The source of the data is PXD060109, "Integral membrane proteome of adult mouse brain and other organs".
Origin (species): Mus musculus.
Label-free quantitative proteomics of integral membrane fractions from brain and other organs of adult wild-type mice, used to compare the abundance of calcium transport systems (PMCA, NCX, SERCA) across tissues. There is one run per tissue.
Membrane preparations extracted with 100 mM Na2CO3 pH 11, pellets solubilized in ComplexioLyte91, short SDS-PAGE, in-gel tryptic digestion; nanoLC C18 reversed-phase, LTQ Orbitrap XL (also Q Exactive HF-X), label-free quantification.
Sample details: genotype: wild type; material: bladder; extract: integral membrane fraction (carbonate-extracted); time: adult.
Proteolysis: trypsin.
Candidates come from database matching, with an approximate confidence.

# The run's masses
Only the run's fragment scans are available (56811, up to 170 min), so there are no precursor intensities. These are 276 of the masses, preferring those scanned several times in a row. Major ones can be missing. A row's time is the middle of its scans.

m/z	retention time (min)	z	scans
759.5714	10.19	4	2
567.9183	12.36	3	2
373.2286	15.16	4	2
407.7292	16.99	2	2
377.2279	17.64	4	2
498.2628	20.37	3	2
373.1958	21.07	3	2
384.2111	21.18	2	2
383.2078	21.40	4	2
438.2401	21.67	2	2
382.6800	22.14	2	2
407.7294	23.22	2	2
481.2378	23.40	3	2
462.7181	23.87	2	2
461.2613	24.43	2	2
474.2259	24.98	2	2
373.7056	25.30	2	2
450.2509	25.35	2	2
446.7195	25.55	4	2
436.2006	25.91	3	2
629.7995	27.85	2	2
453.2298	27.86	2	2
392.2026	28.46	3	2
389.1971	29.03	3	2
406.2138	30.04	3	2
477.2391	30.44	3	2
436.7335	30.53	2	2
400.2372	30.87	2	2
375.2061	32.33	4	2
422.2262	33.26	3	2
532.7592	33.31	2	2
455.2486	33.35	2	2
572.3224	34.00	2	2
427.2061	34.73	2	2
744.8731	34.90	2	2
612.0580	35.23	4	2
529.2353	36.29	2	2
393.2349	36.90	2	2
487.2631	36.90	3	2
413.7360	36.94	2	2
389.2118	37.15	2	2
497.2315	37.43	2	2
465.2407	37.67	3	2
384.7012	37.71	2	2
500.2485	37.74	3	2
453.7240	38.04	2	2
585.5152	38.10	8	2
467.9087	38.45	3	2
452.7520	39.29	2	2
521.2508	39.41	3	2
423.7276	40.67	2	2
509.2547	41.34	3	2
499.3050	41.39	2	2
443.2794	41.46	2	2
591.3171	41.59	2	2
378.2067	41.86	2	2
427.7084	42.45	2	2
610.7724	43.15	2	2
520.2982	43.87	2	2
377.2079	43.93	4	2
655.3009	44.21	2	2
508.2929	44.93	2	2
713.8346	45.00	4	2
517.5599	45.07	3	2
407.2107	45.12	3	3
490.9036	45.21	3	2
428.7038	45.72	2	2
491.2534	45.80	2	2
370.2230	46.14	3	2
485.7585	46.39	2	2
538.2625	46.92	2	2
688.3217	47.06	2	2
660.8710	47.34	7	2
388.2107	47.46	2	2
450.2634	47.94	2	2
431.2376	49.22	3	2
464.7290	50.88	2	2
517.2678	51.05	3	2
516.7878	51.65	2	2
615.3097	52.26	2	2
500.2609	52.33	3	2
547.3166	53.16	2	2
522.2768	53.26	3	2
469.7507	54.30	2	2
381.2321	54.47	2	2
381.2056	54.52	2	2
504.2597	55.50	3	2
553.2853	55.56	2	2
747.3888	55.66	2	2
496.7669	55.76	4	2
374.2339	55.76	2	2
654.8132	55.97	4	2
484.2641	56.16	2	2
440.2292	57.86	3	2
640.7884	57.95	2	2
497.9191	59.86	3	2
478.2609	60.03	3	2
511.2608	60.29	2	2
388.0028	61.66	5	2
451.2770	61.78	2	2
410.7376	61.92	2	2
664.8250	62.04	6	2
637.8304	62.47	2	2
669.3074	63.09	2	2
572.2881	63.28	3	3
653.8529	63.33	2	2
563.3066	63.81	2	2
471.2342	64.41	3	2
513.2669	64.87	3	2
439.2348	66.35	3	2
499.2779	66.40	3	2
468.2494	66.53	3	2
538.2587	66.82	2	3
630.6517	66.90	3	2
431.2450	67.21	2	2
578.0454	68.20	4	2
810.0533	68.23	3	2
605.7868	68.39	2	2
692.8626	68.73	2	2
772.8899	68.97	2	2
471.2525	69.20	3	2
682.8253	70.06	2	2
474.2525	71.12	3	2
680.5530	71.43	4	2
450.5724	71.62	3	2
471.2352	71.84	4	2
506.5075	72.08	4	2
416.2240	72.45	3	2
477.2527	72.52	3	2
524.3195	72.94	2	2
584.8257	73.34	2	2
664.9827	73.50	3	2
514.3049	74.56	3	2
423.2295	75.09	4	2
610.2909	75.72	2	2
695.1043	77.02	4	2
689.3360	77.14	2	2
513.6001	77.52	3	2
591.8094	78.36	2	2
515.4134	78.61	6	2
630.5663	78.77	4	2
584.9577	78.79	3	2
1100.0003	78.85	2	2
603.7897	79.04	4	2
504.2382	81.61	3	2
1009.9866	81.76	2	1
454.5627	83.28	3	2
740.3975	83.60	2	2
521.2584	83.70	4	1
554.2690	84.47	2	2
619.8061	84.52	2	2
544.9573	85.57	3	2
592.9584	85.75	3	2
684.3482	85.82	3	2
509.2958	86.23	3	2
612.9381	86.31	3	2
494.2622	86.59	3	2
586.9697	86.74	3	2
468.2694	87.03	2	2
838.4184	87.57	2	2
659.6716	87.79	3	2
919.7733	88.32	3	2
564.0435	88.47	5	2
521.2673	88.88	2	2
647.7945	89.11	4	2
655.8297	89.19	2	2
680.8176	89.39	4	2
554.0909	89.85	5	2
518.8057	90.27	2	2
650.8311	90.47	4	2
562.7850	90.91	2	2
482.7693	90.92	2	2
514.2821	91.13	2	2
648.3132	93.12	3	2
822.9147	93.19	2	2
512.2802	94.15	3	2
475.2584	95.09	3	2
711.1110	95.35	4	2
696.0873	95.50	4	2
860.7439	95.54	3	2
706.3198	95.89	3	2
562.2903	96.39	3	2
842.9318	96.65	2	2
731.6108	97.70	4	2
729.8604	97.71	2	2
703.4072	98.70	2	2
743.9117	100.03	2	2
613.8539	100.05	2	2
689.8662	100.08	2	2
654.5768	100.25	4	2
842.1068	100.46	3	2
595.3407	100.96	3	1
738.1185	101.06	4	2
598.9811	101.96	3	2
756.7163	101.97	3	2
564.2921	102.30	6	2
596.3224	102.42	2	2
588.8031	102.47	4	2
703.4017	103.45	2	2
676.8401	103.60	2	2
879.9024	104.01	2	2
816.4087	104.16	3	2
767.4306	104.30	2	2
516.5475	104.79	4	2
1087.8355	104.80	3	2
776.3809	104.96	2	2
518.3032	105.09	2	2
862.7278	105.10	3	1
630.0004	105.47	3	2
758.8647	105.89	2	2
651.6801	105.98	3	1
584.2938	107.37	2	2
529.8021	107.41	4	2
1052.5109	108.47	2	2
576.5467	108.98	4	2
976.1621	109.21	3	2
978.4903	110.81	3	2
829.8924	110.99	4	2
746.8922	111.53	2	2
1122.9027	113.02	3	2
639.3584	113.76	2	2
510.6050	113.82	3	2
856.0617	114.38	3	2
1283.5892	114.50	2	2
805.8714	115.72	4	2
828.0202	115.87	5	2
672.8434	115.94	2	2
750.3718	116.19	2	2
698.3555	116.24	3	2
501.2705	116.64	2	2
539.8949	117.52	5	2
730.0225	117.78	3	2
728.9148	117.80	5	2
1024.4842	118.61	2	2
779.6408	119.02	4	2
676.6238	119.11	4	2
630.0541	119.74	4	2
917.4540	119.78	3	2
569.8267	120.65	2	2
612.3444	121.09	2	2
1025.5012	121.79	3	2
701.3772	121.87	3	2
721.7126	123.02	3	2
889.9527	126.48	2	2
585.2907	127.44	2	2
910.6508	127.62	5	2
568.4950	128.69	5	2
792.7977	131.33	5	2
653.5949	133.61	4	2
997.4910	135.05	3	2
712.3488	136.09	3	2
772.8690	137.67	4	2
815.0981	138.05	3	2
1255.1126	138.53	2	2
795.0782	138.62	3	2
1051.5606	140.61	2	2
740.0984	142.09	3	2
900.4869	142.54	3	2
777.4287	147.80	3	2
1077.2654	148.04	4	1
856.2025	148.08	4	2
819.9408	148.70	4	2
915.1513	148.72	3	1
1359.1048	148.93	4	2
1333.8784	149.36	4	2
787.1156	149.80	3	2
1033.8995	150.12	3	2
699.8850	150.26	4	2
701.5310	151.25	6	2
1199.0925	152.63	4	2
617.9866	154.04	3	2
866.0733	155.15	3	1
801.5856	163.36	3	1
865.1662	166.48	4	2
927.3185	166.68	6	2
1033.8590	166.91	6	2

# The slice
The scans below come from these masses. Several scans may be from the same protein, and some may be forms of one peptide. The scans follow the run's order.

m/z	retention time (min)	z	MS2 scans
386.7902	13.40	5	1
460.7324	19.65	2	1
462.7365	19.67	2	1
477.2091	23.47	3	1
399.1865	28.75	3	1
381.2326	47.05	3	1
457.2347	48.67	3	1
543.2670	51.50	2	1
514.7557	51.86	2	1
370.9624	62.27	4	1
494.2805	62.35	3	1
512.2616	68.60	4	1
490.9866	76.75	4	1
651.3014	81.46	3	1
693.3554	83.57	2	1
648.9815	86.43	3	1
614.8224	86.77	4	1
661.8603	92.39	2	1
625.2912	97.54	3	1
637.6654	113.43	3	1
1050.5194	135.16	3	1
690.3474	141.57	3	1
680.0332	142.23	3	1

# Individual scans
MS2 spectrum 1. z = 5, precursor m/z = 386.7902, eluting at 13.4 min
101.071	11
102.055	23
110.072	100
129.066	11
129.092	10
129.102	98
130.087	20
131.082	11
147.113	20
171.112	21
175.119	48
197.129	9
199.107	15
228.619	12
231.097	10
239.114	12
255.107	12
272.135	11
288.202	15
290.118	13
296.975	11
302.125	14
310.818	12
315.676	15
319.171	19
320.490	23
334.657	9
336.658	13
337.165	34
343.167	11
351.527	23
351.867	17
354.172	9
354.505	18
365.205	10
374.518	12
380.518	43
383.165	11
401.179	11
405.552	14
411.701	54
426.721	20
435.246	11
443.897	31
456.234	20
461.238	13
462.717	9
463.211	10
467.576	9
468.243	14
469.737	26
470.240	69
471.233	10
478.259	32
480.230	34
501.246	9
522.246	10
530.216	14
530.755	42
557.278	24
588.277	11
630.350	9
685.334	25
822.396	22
Annotation: -
Best hit: no peptide assigned

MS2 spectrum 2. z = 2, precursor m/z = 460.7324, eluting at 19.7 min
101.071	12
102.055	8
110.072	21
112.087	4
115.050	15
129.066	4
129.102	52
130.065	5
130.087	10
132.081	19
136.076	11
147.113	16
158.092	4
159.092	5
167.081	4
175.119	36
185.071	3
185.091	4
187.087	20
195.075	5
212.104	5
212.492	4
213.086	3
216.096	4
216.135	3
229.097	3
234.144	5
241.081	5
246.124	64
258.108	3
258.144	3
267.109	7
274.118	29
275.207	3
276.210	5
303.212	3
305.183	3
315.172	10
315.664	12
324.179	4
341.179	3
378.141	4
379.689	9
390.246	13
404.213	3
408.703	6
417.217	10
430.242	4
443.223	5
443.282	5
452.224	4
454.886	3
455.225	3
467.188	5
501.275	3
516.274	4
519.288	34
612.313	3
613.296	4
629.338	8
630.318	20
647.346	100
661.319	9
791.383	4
Annotation:
y(1) +R 175.119
y(2) +K 303.212
y(3) +S 390.246
y(4) +E 519.288
y(5) +Q 647.346
y(5)^2+ 324.179
y(6)^2+ +W 417.217
b(2) +SW 274.118
y(1)-NH3 158.092
y(4)-H2O 501.275
y(5)-H2O 629.338
y(5)-NH3 630.318
y(5)-H2O^2+ 315.172
y(5)-NH3^2+ 315.664
y(6)-NH3^2+ 408.703
a(2) 246.124
prec-NH3^2+ 452.224
int SK 216.135
int QE 258.108
Q immonium 101.071
E immonium 102.055
R-NH3 immonium 112.087
W immonium 159.092
Best hit: SWQESKR, probability 0.99

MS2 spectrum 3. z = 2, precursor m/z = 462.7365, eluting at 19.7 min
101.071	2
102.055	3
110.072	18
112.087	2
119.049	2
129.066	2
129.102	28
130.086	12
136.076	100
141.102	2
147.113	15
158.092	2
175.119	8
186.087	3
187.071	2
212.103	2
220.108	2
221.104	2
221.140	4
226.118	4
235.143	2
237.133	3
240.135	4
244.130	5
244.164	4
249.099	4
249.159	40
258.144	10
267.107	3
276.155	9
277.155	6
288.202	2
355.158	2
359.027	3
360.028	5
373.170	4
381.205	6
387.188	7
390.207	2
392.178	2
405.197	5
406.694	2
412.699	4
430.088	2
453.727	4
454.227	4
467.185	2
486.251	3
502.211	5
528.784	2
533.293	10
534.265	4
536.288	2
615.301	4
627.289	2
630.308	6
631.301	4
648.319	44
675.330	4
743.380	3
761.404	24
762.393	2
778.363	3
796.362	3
Annotation:
y(1) +K 147.113
y(2) +E 276.155
y(3) +E 405.197
y(4) +K 533.293
y(5) +D 648.319
y(6) +L 761.404
y(6)^2+ 381.205
b(2) +YL 277.155
b(3) +D 392.178
b(6) +KEE 778.363
y(1)-H2O 129.102
y(1)-NH3 130.086
y(2)-H2O 258.144
y(3)-H2O 387.188
y(5)-H2O 630.308
a(2) 249.159
prec-H2O^2+ 453.727
prec-NH3^2+ 454.227
int DK 244.130
int DKE-H2O 355.158
int DKE 373.170
int DKEE 502.211
E immonium 102.055
Y immonium 136.076
Best hit: YLDKEEK, probability 0.99

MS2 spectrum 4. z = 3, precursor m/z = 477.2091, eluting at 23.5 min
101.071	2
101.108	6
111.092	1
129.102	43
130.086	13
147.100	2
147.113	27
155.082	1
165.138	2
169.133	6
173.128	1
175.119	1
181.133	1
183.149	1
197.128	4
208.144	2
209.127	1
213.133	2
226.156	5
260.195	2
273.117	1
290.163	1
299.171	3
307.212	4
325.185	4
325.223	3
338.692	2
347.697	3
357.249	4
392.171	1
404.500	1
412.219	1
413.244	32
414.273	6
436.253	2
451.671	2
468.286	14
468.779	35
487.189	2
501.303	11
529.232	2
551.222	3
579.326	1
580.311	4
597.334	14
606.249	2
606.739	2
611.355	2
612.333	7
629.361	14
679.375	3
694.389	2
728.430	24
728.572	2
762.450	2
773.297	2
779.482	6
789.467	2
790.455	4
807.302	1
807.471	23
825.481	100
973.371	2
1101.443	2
Annotation:
y(1) +R 175.119
y(3) +GC[+57.0215] 392.171
y(4) +H 529.232
y(6) +ED 773.297
y(7)^2+ +E 451.671
y(8) +A 973.371
y(8)^2+ 487.189
y(10) +GA 1101.443
y(10)^2+ 551.222
y(11)-H2O^2+ 606.249
y(11)-NH3^2+ 606.739
a(2) 173.128
Q immonium 101.071
Best hit: LSQGAAEEDHGC[+57.0215]R, probability 0.90
Likely also present: KPVQSGPLK (2+, m/z 477.29): y(1) 147.113, b(2) 226.156, y(2) 260.195, b(3) 325.223, y(3) 357.249, y(4) 414.273, y(5) 501.303, b(6) 597.334, y(6) 629.361, b(7) 694.389, y(7) 728.430, b(8) 807.471, y(8) 825.481

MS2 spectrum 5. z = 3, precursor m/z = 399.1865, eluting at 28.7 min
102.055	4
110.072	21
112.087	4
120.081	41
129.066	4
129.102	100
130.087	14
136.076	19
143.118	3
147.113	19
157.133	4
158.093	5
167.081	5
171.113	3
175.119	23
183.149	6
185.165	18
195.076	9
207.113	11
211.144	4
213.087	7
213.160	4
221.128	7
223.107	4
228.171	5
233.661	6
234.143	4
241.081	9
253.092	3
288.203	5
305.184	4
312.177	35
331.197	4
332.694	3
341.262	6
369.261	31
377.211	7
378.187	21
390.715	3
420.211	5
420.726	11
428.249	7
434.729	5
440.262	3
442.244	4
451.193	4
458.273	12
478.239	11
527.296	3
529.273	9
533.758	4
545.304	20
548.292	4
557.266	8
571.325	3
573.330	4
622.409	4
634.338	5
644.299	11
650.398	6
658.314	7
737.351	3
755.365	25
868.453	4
Annotation:
y(1) +R 175.119
y(2) +H 312.177
y(6)^2+ 377.211
y(7)^2+ +S 420.726
y(8)^2+ +D 478.239
b(2) +[-17.0265]-QE 241.081
y(1)-NH3 158.093
y(9)-H2O^2+ 533.758
a(2) 213.087
E immonium 102.055
H immonium 110.072
R-NH3 immonium 112.087
Best hit: [-17.0265]-QEDSGLRDHR, probability 0.99

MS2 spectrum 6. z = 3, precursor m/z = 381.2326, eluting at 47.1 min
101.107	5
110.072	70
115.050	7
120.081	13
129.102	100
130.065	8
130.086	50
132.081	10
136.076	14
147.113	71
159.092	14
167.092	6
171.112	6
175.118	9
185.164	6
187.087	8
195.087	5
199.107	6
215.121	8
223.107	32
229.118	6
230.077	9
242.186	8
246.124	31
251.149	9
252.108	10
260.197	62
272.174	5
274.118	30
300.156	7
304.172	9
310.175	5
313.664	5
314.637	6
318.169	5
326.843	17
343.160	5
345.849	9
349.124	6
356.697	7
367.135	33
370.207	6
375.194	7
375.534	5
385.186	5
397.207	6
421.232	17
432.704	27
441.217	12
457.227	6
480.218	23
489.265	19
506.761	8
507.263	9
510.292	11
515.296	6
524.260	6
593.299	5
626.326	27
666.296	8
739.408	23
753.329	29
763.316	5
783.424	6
Annotation:
y(1) +K 147.113
y(2) +I 260.197
b(3) +RYH 457.227
b(3)^2+ 229.118
b(5)^2+ +AA 300.156
b(6)^2+ +L 356.697
b(7) +A 783.424
y(1)-H2O 129.102
y(1)-NH3 130.086
y(2)-H2O 242.186
K immonium 101.107
H immonium 110.072
Y immonium 136.076
Best hit: RYHAALAVIK, probability 0.98
Likely also present: KSWLHNDLK (3+, m/z 380.88): y(4) 489.265, b(4) 515.296, y(5) 626.326, y(6) 739.408

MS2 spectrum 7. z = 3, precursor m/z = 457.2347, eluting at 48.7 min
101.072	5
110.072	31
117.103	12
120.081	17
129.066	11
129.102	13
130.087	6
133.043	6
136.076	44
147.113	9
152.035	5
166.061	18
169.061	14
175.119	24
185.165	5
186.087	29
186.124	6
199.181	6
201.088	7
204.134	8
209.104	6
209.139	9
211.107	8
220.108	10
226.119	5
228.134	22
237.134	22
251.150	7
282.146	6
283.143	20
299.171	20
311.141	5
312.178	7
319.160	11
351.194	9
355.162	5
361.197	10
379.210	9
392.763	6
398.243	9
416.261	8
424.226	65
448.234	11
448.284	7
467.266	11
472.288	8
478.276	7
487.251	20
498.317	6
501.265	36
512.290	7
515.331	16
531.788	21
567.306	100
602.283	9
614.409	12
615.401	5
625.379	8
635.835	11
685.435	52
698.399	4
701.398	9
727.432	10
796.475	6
Annotation:
y(1) +K 147.113
b(2) +HL 251.150
b(3) +Q 379.210
b(4) +V 478.276
y(1)-H2O 129.102
y(1)-NH3 130.087
y(8)-H2O^2+ 487.251
b(3)-H2O 361.197
Q immonium 101.072
H immonium 110.072
C(cam) immonium 133.043
Best hit: HLQVSC[+57.0215]QELQK, probability 0.90

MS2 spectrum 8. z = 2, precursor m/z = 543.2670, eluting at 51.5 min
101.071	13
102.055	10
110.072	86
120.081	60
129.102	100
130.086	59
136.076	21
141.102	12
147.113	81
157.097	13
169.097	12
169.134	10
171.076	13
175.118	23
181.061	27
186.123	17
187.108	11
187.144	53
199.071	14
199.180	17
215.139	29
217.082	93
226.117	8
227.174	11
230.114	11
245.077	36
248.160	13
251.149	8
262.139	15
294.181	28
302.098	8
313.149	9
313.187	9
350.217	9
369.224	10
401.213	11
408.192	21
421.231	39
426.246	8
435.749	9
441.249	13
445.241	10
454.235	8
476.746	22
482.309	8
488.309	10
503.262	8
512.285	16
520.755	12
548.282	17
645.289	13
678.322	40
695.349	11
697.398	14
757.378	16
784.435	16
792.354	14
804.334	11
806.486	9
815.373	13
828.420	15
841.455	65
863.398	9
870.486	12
Annotation:
y(1) +K 147.113
y(2) +F 294.181
y(3) +F 441.249
y(4) +A 512.285
y(5) +K[+57.0215] 697.398
y(6) +S 784.435
y(7) +G 841.455
y(7)^2+ 421.231
b(2) +DE 245.077
b(3) +G 302.098
b(6) +SK[+57.0215]A 645.289
b(7) +F 792.354
y(1)-H2O 129.102
y(1)-NH3 130.086
y(8)-H2O^2+ 476.746
a(2) 217.082
int GSK[+57.0215]A 401.213
E immonium 102.055
F immonium 120.081
Best hit: DEGSK[+57.0215]AFFK, probability 0.90

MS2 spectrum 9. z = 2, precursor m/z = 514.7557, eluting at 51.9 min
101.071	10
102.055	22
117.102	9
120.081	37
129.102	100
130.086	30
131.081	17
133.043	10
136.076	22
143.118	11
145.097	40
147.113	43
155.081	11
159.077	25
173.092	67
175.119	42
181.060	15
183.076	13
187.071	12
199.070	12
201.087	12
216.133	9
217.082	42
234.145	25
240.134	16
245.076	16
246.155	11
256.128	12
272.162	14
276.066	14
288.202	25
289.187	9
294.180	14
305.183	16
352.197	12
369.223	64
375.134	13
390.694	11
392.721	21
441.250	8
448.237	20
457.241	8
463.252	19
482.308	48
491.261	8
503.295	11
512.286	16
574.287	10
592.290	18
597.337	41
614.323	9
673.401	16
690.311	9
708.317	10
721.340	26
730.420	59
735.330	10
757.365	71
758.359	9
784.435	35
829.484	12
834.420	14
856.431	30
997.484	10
Against scan 8, this peptide measures about 57.02 Da lighter. The peaks in common include scan 8's b(2), y(1), y(2), y(3) and y(4). Moved by the same mass, divided by the ion's charge: scan 8's b(7) to 735.330, y(7) to 784.435, y(7)^2+ to 392.721.
Annotation:
y(1) +K 147.113
y(2) +F 294.180
y(3) +F 441.250
y(4) +A 512.286
y(7) +GSK 784.435
y(7)^2+ 392.721
y(8)^2+ +E 457.241
b(2) +DE 245.076
b(7) 735.330
y(1)-H2O 129.102
y(1)-NH3 130.086
y(8)-H2O^2+ 448.237
a(2) 217.082
E immonium 102.055
F immonium 120.081
Best hit: DEGSKAFFK, probability 0.99
Likely also present: TGEEKYIEESAASK (3+, m/z 514.58): b(2) 159.077, y(2) 234.145, y(3) 305.183, y(5) 463.252, y(6) 592.290, b(6) 708.317, y(7) 721.340, y(8) 834.420, y(9) 997.484

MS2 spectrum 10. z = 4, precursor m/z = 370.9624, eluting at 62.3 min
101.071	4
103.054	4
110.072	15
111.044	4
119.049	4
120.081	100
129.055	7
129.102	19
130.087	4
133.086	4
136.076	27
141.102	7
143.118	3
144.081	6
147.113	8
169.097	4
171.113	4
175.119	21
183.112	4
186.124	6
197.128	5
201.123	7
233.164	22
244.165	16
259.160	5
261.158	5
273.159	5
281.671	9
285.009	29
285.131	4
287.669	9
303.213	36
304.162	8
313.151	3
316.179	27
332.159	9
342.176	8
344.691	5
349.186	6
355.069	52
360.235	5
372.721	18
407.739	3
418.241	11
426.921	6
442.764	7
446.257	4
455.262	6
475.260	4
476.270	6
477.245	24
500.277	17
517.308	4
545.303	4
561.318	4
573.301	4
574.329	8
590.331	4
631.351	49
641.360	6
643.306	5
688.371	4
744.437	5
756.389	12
Annotation:
y(1) +R 175.119
y(2) +K 303.213
y(3) +D 418.241
y(4) +V 517.308
y(4)^2+ 259.160
y(5) +G 574.329
y(5)^2+ 287.669
y(6) +G 631.351
y(6)^2+ 316.179
y(7) +L 744.437
y(7)^2+ 372.721
y(8)^2+ +F 446.257
b(2) +[+57.0215]-YK 349.186
b(3) +Q 477.245
b(4) +I 590.331
y(4)-NH3 500.277
b(2)-NH3 332.159
b(4)-NH3 573.301
int LG-CO 143.118
int LG 171.113
int IF-CO 233.164
int IF 261.158
Q immonium 101.071
F immonium 120.081
Y immonium 136.076
Best hit: [+57.0215]-YKQIFLGGVDKR, probability 0.45 / YK[+57.0215]QIFLGGVDKR, probability 0.25 / none of these, probability 0.30

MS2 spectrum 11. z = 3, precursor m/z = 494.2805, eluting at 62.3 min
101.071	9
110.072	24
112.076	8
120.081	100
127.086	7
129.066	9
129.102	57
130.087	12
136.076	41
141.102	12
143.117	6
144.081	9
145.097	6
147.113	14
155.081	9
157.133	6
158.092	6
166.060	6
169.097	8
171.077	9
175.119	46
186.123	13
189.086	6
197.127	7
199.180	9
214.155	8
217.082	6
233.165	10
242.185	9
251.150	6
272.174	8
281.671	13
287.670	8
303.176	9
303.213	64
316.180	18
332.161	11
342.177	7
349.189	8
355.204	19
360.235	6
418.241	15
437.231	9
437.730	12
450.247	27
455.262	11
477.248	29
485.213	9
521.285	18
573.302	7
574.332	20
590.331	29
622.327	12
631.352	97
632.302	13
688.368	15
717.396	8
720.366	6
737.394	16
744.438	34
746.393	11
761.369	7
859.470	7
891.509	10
Annotation:
y(1) +R 175.119
y(2) +K 303.213
y(3) +D 418.241
y(5) +GV 574.332
y(5)^2+ 287.670
y(6) +G 631.352
y(6)^2+ 316.180
y(7) +L 744.438
y(8) +F 891.509
b(2) +[+57.0215]-YK 349.189
b(3) +Q 477.248
b(4) +I 590.331
b(5) +F 737.394
y(1)-NH3 158.092
b(2)-NH3 332.161
b(4)-NH3 573.302
b(5)-NH3 720.366
Q immonium 101.071
F immonium 120.081
Y immonium 136.076
Best hit: [+57.0215]-YKQIFLGGVDKR, probability 0.55 / YK[+57.0215]QIFLGGVDKR, probability 0.20 / none of these, probability 0.25

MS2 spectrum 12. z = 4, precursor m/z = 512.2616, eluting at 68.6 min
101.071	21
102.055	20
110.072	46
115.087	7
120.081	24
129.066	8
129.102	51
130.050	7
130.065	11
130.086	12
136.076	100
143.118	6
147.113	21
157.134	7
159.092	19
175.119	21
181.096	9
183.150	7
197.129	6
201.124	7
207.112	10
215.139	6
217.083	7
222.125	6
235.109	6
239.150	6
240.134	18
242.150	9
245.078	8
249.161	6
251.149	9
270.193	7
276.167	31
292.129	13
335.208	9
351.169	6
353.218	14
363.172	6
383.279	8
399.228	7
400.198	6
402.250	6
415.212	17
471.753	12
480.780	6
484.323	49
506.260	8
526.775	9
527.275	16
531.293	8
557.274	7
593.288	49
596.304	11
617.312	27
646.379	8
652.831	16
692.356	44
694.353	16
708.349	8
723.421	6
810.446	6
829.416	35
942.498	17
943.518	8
Annotation:
y(1) +R 175.119
y(2) +T 276.167
y(4) +TE 506.260
y(5) +S 593.288
y(6) +V 692.356
y(7) +H 829.416
y(7)^2+ 415.212
y(8) +L 942.498
y(8)^2+ 471.753
y(10)^2+ +YQ 617.312
y(11)^2+ +A 652.831
y(9)-H2O^2+ 526.775
y(9)-NH3^2+ 527.275
y(12)-H2O^2+ 708.349
b(2)-H2O 239.150
b(2)-NH3 240.134
b(2)-H2O^2+ 120.081
b(3)-NH3 353.218
b(5)-NH3 596.304
b(6)-NH3^2+ 363.172
a(1) 101.071
int AY-CO 207.112
int DE-CO 217.083
int AY 235.109
int LQ 242.150
int DE 245.078
int LH 251.149
int YQ 292.129
E immonium 102.055
H immonium 110.072
Y immonium 136.076
Best hit: QKLQDEAYQLHVSTETR, probability 0.99

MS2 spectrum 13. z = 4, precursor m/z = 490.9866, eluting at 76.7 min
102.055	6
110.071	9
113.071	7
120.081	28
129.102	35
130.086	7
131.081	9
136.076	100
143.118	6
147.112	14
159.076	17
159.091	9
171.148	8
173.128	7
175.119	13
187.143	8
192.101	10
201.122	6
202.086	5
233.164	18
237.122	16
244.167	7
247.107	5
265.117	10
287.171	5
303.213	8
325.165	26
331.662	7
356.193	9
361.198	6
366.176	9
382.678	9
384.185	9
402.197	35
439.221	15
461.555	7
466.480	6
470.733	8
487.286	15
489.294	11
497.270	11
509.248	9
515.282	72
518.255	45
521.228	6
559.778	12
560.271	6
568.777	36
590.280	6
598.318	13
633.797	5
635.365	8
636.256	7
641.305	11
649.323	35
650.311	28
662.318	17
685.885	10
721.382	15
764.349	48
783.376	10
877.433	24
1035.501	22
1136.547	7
Annotation:
y(1) +K 147.112
y(2) +R 303.213
y(3) +W 489.294
y(4) +C[+57.0215] 649.323
y(4)^2+ 325.165
y(5) +D 764.349
y(5)^2+ 382.678
y(6) +L 877.433
y(6)^2+ 439.221
y(8) +GT 1035.501
y(8)^2+ 518.255
y(9) +T 1136.547
y(9)^2+ 568.777
y(10)^2+ +Y 650.311
b(3) +KGT 287.171
b(4) +D 402.197
b(5) +I 515.282
b(6) +M[+15.9949] 662.318
b(6)^2+ 331.662
y(1)-H2O 129.102
y(1)-NH3 130.086
y(8)-H2O^2+ 509.248
y(9)-H2O^2+ 559.778
y(10)-H2O^2+ 641.305
b(4)-H2O 384.185
b(5)-H2O 497.270
b(6)-CH4SO 598.318
a(5) 487.286
int GT-CO 131.081
int GT 159.076
int YT-CO 237.122
int YT-H2O 247.107
int YT 265.117
Y immonium 136.076
W immonium 159.091
Best hit: KGTDIM[+15.9949]YTGTLDC[+57.0215]WRK, probability 0.99

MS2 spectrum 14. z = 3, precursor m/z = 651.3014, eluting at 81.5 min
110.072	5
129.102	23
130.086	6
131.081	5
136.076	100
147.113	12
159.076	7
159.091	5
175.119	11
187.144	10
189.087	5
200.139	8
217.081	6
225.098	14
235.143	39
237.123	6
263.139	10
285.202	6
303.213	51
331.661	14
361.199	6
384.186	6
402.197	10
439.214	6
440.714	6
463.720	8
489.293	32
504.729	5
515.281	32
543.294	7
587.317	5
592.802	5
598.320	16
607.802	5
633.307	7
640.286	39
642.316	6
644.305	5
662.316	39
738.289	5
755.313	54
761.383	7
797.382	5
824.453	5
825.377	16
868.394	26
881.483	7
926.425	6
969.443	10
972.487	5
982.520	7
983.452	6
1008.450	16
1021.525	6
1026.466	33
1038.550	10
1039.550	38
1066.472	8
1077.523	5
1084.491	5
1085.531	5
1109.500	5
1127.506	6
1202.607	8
Against scan 13, the neutral mass is about 9.03 Da lighter. Recurring here: that scan's b(4), b(5), b(6), b(6)^2+, y(1), y(2) and y(3). Moved by the same mass: scan 13's y(4) to 640.286, y(5) to 755.313, y(6) to 868.394, y(8) to 1026.466, y(9) to 1127.506.
Annotation:
y(1) +K 147.113
y(2) +R 303.213
y(3) +W 489.293
y(4) +C[+47.9847] 640.286
y(5) +D 755.313
y(6) +L 868.394
y(7) +T 969.443
y(8) +G 1026.466
y(9) +T 1127.506
b(4) 402.197
b(5) +I 515.281
b(6) +M[+15.9949] 662.316
b(6)^2+ 331.661
b(7) +Y 825.377
b(8) +T 926.425
b(8)^2+ 463.720
b(9) +G 983.452
b(10) +T 1084.491
y(1)-H2O 129.102
y(1)-NH3 130.086
y(2)-H2O 285.202
y(5)-NH3 738.289
y(8)-H2O 1008.450
y(8)-H2O^2+ 504.729
y(9)-H2O 1109.500
b(4)-H2O 384.186
b(6)-CH4SO 598.320
b(6)-H2O 644.305
b(7)-CH4SO 761.383
a(7) 797.382
int GT-CO 131.081
int GT 159.076
int TD-CO 189.087
int TD 217.081
Y immonium 136.076
W immonium 159.091
Best hit: KGTDIM[+15.9949]YTGTLDC[+47.9847]WRK, probability 0.90

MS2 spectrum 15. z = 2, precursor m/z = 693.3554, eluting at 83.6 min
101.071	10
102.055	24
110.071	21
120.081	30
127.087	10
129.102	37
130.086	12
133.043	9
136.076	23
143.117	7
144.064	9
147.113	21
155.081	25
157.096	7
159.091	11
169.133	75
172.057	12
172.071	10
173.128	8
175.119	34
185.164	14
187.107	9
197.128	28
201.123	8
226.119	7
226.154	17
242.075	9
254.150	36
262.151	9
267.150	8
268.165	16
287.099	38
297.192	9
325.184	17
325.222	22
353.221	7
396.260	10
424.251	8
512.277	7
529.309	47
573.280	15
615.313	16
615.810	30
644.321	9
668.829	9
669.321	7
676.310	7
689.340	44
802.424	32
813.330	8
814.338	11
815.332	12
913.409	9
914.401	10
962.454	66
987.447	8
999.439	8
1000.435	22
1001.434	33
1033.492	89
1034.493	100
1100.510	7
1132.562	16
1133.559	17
Annotation:
y(1) +R 175.119
y(2) +S 262.151
y(5) +PGL 529.309
y(6) +C[+57.0215] 689.340
y(7) +L 802.424
y(8) +C[+57.0215] 962.454
y(9) +A 1033.492
y(10) +V 1132.562
y(11)^2+ +P 615.313
b(2) +VG 157.096
b(3) +P 254.150
b(4) +V 353.221
b(5) +A 424.251
y(5)-NH3 512.277
a(2) 129.102
a(3) 226.154
a(4) 325.222
a(5) 396.260
int PVA 268.165
int GPVA 325.184
C(cam) immonium 133.043
y(9) isotope 1034.493
y(10) isotope 1133.559
Best hit: VGPVAC[+57.0215]LC[+57.0215]PGLSR, probability 0.99

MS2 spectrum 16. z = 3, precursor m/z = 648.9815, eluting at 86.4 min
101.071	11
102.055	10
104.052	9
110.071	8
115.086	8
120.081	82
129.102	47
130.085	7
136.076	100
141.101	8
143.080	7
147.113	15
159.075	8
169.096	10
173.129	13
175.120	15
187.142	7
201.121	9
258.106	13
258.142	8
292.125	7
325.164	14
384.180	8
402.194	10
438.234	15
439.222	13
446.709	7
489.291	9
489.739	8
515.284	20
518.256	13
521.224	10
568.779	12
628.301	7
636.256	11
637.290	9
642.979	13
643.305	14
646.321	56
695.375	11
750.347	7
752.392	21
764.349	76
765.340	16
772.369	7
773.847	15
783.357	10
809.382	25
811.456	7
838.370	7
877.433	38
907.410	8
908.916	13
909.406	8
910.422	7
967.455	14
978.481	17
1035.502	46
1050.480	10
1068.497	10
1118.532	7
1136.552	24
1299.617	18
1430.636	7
Compared with scan 13, this peptide measures about 15.99 Da lighter. Shared peaks include that scan's y(4)^2+, y(5), y(6), y(6)^2+, y(8), y(8)^2+, y(9) and y(9)^2+. Shifted by that mass: scan 13's b(6) to 646.321.
Annotation:
y(1) +K 147.113
y(3) +WR 489.291
y(4)^2+ +C[+57.0215] 325.164
y(5) +D 764.349
y(6) +L 877.433
y(6)^2+ 439.222
y(7) +T 978.481
y(7)^2+ 489.739
y(8) +G 1035.502
y(8)^2+ 518.256
y(9) +T 1136.552
y(9)^2+ 568.779
y(10) +Y 1299.617
y(11) +M 1430.636
y(12)^2+ +I 772.369
y(15)^2+ +GTD 908.916
b(4) 402.194
b(5) +I 515.284
b(5)^2+ 258.142
b(6) +M 646.321
b(7) +Y 809.382
b(8) +T 910.422
b(9) +G 967.455
b(10) +T 1068.497
y(1)-H2O 129.102
y(1)-NH3 130.085
y(9)-H2O 1118.532
b(2)-NH3 169.096
b(6)-H2O 628.301
b(8)-H2O^2+ 446.709
b(10)-H2O 1050.480
prec-H2O^3+ 642.979
prec-NH3^3+ 643.305
int GT 159.075
M immonium 104.052
Y immonium 136.076
Best hit: KGTDIMYTGTLDC[+57.0215]WRK, probability 0.99

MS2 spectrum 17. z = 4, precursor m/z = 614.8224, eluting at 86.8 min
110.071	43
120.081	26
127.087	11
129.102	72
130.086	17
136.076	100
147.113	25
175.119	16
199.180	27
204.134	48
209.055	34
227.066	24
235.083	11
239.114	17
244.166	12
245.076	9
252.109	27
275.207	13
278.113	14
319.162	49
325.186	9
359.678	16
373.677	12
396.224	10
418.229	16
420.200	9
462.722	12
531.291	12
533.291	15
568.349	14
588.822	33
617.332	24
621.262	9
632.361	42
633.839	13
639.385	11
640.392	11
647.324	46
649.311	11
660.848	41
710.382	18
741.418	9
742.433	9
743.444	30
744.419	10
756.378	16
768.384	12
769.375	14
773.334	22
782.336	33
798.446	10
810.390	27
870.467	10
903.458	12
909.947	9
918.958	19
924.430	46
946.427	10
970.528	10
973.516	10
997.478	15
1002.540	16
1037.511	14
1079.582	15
Annotation:
y(1) +K 147.113
y(2) +G 204.134
y(3) +N[+0.9840] 319.162
y(4) +V 418.229
y(7) +NIV 744.419
y(10) +PTH 1079.582
y(11)^2+ +P 588.822
y(12)^2+ +G 617.332
y(13)^2+ +S 660.848
y(14)^2+ +V 710.382
b(2) +NH 252.109
b(4) +PA 420.200
b(6) +LN 647.324
b(7) +Y 810.390
b(8) +N 924.430
b(8)^2+ 462.722
b(9) +I 1037.511
y(1)-H2O 129.102
y(1)-NH3 130.086
y(10)-H2O^2+ 531.291
b(2)-NH3 235.083
int TH 239.114
int NY 278.113
int PALN 396.224
H immonium 110.071
Y immonium 136.076
Best hit: NHPALNYNIVSGPPTHNIVVN[+0.9840]GK, probability 0.99

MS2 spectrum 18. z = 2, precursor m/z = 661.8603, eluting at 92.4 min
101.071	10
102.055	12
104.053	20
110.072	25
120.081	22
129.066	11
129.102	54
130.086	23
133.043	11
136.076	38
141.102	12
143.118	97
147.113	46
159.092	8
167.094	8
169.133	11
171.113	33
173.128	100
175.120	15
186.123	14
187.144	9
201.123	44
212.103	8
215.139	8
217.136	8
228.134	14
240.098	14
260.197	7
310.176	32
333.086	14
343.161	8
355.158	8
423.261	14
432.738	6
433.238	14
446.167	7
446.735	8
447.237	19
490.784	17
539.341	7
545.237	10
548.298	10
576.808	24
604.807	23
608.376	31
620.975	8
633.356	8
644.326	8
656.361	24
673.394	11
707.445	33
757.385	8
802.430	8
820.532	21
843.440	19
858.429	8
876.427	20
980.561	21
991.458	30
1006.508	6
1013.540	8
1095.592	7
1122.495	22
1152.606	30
Annotation:
y(1) +K 147.113
y(2) +Y 310.176
y(3) +I 423.261
y(4) +K[+57.0215] 608.376
y(5) +V 707.445
y(6) +L 820.532
y(7) +C[+57.0215] 980.561
y(7)^2+ 490.784
y(8) +D 1095.592
y(8)^2+ 548.298
y(9) +G 1152.606
y(9)^2+ 576.808
y(10)^2+ +L 633.356
b(2) +GL 171.113
b(3) +G 228.134
b(4) +D 343.161
b(9) 1013.540
y(1)-H2O 129.102
y(1)-NH3 130.086
a(2) 143.118
int GDC[+57.0215] 333.086
int LGDC[+57.0215] 446.167
C(cam) immonium 133.043
Y immonium 136.076
Best hit: GLGDC[+57.0215]LVK[+57.0215]IYK, probability 0.75 / none of these, probability 0.25

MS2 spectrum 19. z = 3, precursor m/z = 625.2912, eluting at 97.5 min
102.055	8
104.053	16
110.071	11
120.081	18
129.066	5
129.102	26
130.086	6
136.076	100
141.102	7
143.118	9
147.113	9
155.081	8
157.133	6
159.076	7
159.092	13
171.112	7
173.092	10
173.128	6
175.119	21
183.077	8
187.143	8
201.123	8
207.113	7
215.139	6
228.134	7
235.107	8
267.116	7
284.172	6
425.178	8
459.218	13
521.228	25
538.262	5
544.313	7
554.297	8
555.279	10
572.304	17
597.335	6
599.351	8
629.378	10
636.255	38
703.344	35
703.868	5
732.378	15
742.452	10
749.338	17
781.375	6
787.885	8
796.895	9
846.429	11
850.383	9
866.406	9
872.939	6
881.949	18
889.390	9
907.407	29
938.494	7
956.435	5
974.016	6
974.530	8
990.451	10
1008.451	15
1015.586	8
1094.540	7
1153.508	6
Annotation:
y(1) +R 175.119
y(3) +C[+57.0215]W 521.228
y(4) +D 636.255
y(5) +L 749.338
y(6) +T 850.383
y(7) +G 907.407
y(8) +T 1008.451
b(4) 459.218
b(5) +I 572.304
b(6) +M 703.344
b(7) +Y 866.406
y(7)-H2O 889.390
y(8)-H2O 990.451
y(9)-H2O 1153.508
b(5)-H2O 554.297
b(5)-NH3 555.279
int GT 159.076
int TL-CO 187.143
int TL 215.139
M immonium 104.053
Y immonium 136.076
W immonium 159.092
Best hit: KGTD[+57.0215]IMYTGTLDC[+57.0215]WR, probability 0.55 / [+57.0215]-KGTDIMYTGTLDC[+57.0215]WR, probability 0.10 / none of these, probability 0.35

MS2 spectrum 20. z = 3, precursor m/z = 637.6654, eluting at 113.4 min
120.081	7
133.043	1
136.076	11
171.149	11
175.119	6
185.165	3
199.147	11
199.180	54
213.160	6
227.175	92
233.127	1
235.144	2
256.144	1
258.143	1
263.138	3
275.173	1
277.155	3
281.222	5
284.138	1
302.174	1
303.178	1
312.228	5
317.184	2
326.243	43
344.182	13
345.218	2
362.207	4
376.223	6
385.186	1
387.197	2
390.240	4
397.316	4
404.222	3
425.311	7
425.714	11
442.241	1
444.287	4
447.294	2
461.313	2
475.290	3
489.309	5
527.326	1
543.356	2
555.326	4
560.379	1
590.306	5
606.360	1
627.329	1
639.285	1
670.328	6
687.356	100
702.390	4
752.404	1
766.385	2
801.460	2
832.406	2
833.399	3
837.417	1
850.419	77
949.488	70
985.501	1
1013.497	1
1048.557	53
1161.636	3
Annotation:
y(2) +QK 275.173
y(5) +FAI 606.360
y(6) +C[+57.0215] 766.385
y(7) +A 837.417
b(4) 442.241
b(5) +I 555.326
b(6) +F 702.390
b(7) +V 801.460
y(2)-NH3 258.143
y(12)-NH3^2+ 670.328
b(9)-H2O 985.501
a(5) 527.326
F immonium 120.081
C(cam) immonium 133.043
Best hit: RGDIIFVDSAAC[+57.0215]FAIQK, probability 0.90
Likely also present: LLVVYPWTQR (2+, m/z 637.87): y(1) 175.119, b(2) 227.175, y(2) 303.178, b(3) 326.243, y(3) 404.222, b(4) 425.311, y(4) 590.306, y(5) 687.356, y(6) 850.419, y(7) 949.488, y(8) 1048.557, y(9) 1161.636

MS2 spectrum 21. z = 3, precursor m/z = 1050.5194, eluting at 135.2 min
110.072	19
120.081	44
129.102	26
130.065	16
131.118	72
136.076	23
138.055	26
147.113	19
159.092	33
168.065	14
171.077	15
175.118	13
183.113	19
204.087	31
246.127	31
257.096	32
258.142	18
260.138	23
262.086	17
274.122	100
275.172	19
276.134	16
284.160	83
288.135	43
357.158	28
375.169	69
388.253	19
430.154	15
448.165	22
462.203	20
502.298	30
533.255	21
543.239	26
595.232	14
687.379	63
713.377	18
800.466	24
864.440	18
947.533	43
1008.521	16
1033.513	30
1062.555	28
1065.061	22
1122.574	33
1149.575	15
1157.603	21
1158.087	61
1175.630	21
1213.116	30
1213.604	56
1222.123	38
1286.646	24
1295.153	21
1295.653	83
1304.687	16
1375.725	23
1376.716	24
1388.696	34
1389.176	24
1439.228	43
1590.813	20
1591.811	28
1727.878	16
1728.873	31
Annotation:
y(1) +K 147.113
y(2) +Q 275.172
y(3) +L 388.253
y(4) +N 502.298
y(6) +GQ 687.379
y(7) +L 800.466
y(8) +F 947.533
y(9) +D 1062.555
y(11) +EL 1304.687
y(12) +A 1375.725
y(14) +SQ 1590.813
y(15) +H 1727.878
y(15)^2+ 864.440
y(23)^2+ 1295.153
b(2) +IC[+57.0215] 274.122
b(3) +T 375.169
y(1)-H2O 129.102
y(2)-NH3 258.142
y(22)-NH3^2+ 1213.116
y(23)-NH3^2+ 1286.646
b(3)-H2O 357.158
b(4)-H2O 543.239
a(2) 246.127
int TW-CO 260.138
int C[+57.0215]T 262.086
int FQ 276.134
int TW 288.135
int C[+57.0215]TW-H2O 430.154
int C[+57.0215]TW 448.165
int WFQA 533.255
int C[+57.0215]TWF 595.232
H immonium 110.072
F immonium 120.081
W immonium 159.092
y(12) isotope 1376.716
y(14) isotope 1591.811
y(15) isotope 1728.873
Best hit: IC[+57.0215]TWFQADLTSVHSQAELDFLGQNLQK, probability 0.99

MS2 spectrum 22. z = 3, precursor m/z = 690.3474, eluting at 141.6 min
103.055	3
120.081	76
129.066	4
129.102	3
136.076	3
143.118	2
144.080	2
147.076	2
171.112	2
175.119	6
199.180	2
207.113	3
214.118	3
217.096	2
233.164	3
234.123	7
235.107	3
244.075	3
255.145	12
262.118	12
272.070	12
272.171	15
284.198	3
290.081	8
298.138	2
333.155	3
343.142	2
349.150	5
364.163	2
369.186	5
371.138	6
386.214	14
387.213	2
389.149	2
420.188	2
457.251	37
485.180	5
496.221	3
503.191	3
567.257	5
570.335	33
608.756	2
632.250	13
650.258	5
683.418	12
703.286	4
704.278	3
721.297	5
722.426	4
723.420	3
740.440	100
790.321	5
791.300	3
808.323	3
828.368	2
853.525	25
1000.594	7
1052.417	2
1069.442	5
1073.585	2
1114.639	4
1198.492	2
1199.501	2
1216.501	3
Annotation:
y(1) +R 175.119
y(2) +P 272.171
y(3) +N 386.214
y(4) +A 457.251
y(5) +L 570.335
y(6) +L 683.418
y(7) +G 740.440
y(8) +L 853.525
y(9) +F 1000.594
y(10) +N 1114.639
b(2) +EC[+57.0215] 290.081
b(3) +V 389.149
b(4) +N 503.191
b(5) +F 650.258
b(6) +A 721.297
b(7) +S 808.323
b(9) +FN 1069.442
b(10) +F 1216.501
y(2)-NH3 255.145
y(3)-NH3 369.186
y(7)-NH3 723.420
b(2)-H2O 272.070
b(3)-H2O 371.138
b(4)-H2O 485.180
b(5)-H2O 632.250
b(6)-H2O 703.286
b(7)-H2O 790.321
b(7)-NH3 791.300
b(9)-NH3 1052.417
b(10)-H2O 1198.492
int LG-CO 143.118
int LG 171.112
int SF-CO 207.113
int VN 214.118
int SF-H2O 217.096
int NF-CO 234.123
int SF 235.107
int NF 262.118
int LGL 284.198
int NFA 333.155
int SFN 349.150
int NFAS 420.188
int SFNF 496.221
F immonium 120.081
b(10)-H2O isotope 1199.501
Best hit: EC[+57.0215]VNFASFNFLGLLANPR, probability 0.99

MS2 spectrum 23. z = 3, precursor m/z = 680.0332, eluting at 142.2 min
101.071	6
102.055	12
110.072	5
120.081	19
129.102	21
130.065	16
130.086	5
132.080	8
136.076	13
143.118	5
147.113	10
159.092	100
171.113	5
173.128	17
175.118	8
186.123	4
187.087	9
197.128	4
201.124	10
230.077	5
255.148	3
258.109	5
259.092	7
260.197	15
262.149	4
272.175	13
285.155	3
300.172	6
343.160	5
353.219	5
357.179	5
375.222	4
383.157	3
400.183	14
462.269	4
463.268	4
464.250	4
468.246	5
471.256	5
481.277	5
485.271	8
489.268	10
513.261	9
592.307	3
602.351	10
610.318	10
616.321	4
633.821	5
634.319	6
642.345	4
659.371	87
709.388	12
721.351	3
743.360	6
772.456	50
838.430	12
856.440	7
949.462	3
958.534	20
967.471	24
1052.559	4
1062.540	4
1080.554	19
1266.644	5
Annotation:
y(1) +K 147.113
y(2) +L 260.197
y(3) +D 375.222
y(4) +N 489.268
y(5) +L 602.351
y(6) +G 659.371
y(7) +I 772.456
y(8) +W 958.534
b(3) +[-17.0265]-QIK 353.219
b(4) +Q 481.277
b(5) +E 610.318
b(6) +V 709.388
b(7) +E 838.430
b(8) +E 967.471
b(9) +L 1080.554
b(10) +W 1266.644
b(10)^2+ 633.821
y(1)-H2O 129.102
y(1)-NH3 130.086
y(4)-H2O 471.256
y(6)-NH3 642.345
b(4)-H2O 463.268
b(4)-NH3 464.250
b(5)-H2O 592.307
b(8)-H2O 949.462
b(9)-H2O 1062.540
a(2) 197.128
a(9) 1052.559
int IG-CO 143.118
int IG 171.113
int ND 230.077
int QE 258.109
int EE 259.092
int LW-CO 272.175
int GLN 285.155
int LW 300.172
int LND 343.160
int QEV 357.179
int GLND 400.183
int KQEV 485.271
Q immonium 101.071
E immonium 102.055
W immonium 159.092
b(10)^2+ isotope 634.319
Best hit: [-17.0265]-QIKQEVEELWIGLNDLK, probability 0.99

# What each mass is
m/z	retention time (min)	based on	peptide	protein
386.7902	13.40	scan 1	no label	-
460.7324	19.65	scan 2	SWQESKR	Mrc2
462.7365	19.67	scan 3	YLDKEEK	Sptlc1
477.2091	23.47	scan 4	LSQGAAEEDHGC[+57.0215]R	Mrc2
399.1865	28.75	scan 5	[-17.0265]-QEDSGLRDHR	Aup1
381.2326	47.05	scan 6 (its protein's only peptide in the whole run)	RYHAALAVIK	Pxmp4 (rests on one peptide)
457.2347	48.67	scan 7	HLQVSC[+57.0215]QELQK	Lrrn4cl
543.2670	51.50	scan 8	DEGSK[+57.0215]AFFK	Slc25a5
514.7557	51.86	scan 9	DEGSKAFFK	Slc25a5
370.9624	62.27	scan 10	[+57.0215]-YKQIFLGGVDKR (only a guess)	Slc25a5, if the peptide is right
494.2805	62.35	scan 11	[+57.0215]-YKQIFLGGVDKR (uncertain)	Slc25a5, if the peptide is right
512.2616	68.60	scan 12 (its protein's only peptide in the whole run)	QKLQDEAYQLHVSTETR	Dtna (rests on one peptide)
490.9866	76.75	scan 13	KGTDIM[+15.9949]YTGTLDC[+57.0215]WRK	Slc25a5
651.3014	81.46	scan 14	KGTDIM[+15.9949]YTGTLDC[+47.9847]WRK	Slc25a5
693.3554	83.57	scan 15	VGPVAC[+57.0215]LC[+57.0215]PGLSR	Lrrn4cl
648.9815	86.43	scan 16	KGTDIMYTGTLDC[+57.0215]WRK	Slc25a5
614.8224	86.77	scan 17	NHPALNYNIVSGPPTHNIVVN[+0.9840]GK	Sptlc1
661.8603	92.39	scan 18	GLGDC[+57.0215]LVK[+57.0215]IYK (uncertain)	Slc25a5, if the peptide is right
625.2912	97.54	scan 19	KGTD[+57.0215]IMYTGTLDC[+57.0215]WR (uncertain)	Slc25a5, if the peptide is right
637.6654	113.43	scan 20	RGDIIFVDSAAC[+57.0215]FAIQK	Sptlc1
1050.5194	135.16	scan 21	IC[+57.0215]TWFQADLTSVHSQAELDFLGQNLQK	Mrc2
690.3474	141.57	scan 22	EC[+57.0215]VNFASFNFLGLLANPR	Sptlc1
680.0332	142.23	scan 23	[-17.0265]-QIKQEVEELWIGLNDLK	Mrc2

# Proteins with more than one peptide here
- Scans 2, 4, 21 and 23: 4 peptides of C-type mannose receptor 2 (Mrc2, Q64449). These scans cover residues 401-407, 431-447, 509-521 and 851-877 of its 1479 residues.
- Scans 3, 17, 20 and 22: 4 peptides of Serine palmitoyltransferase 1 (Sptlc1, O35704). These scans cover residues 76-116, 181-197 and 431-437 of its 473 residues.
- Scans 7 and 15: 2 peptides of LRRN4 C-terminal-like protein (Lrrn4cl, Q3TYX2). These scans cover residues 55-78 of its 239 residues.
- Scans 8, 9, 13, 14 and 16: 2 peptides of ADP/ATP translocase 2 (Slc25a5, P51881). These scans cover residues 245-260 and 264-272 of its 298 residues. Scans 10, 11, 18 and 19 may belong here too.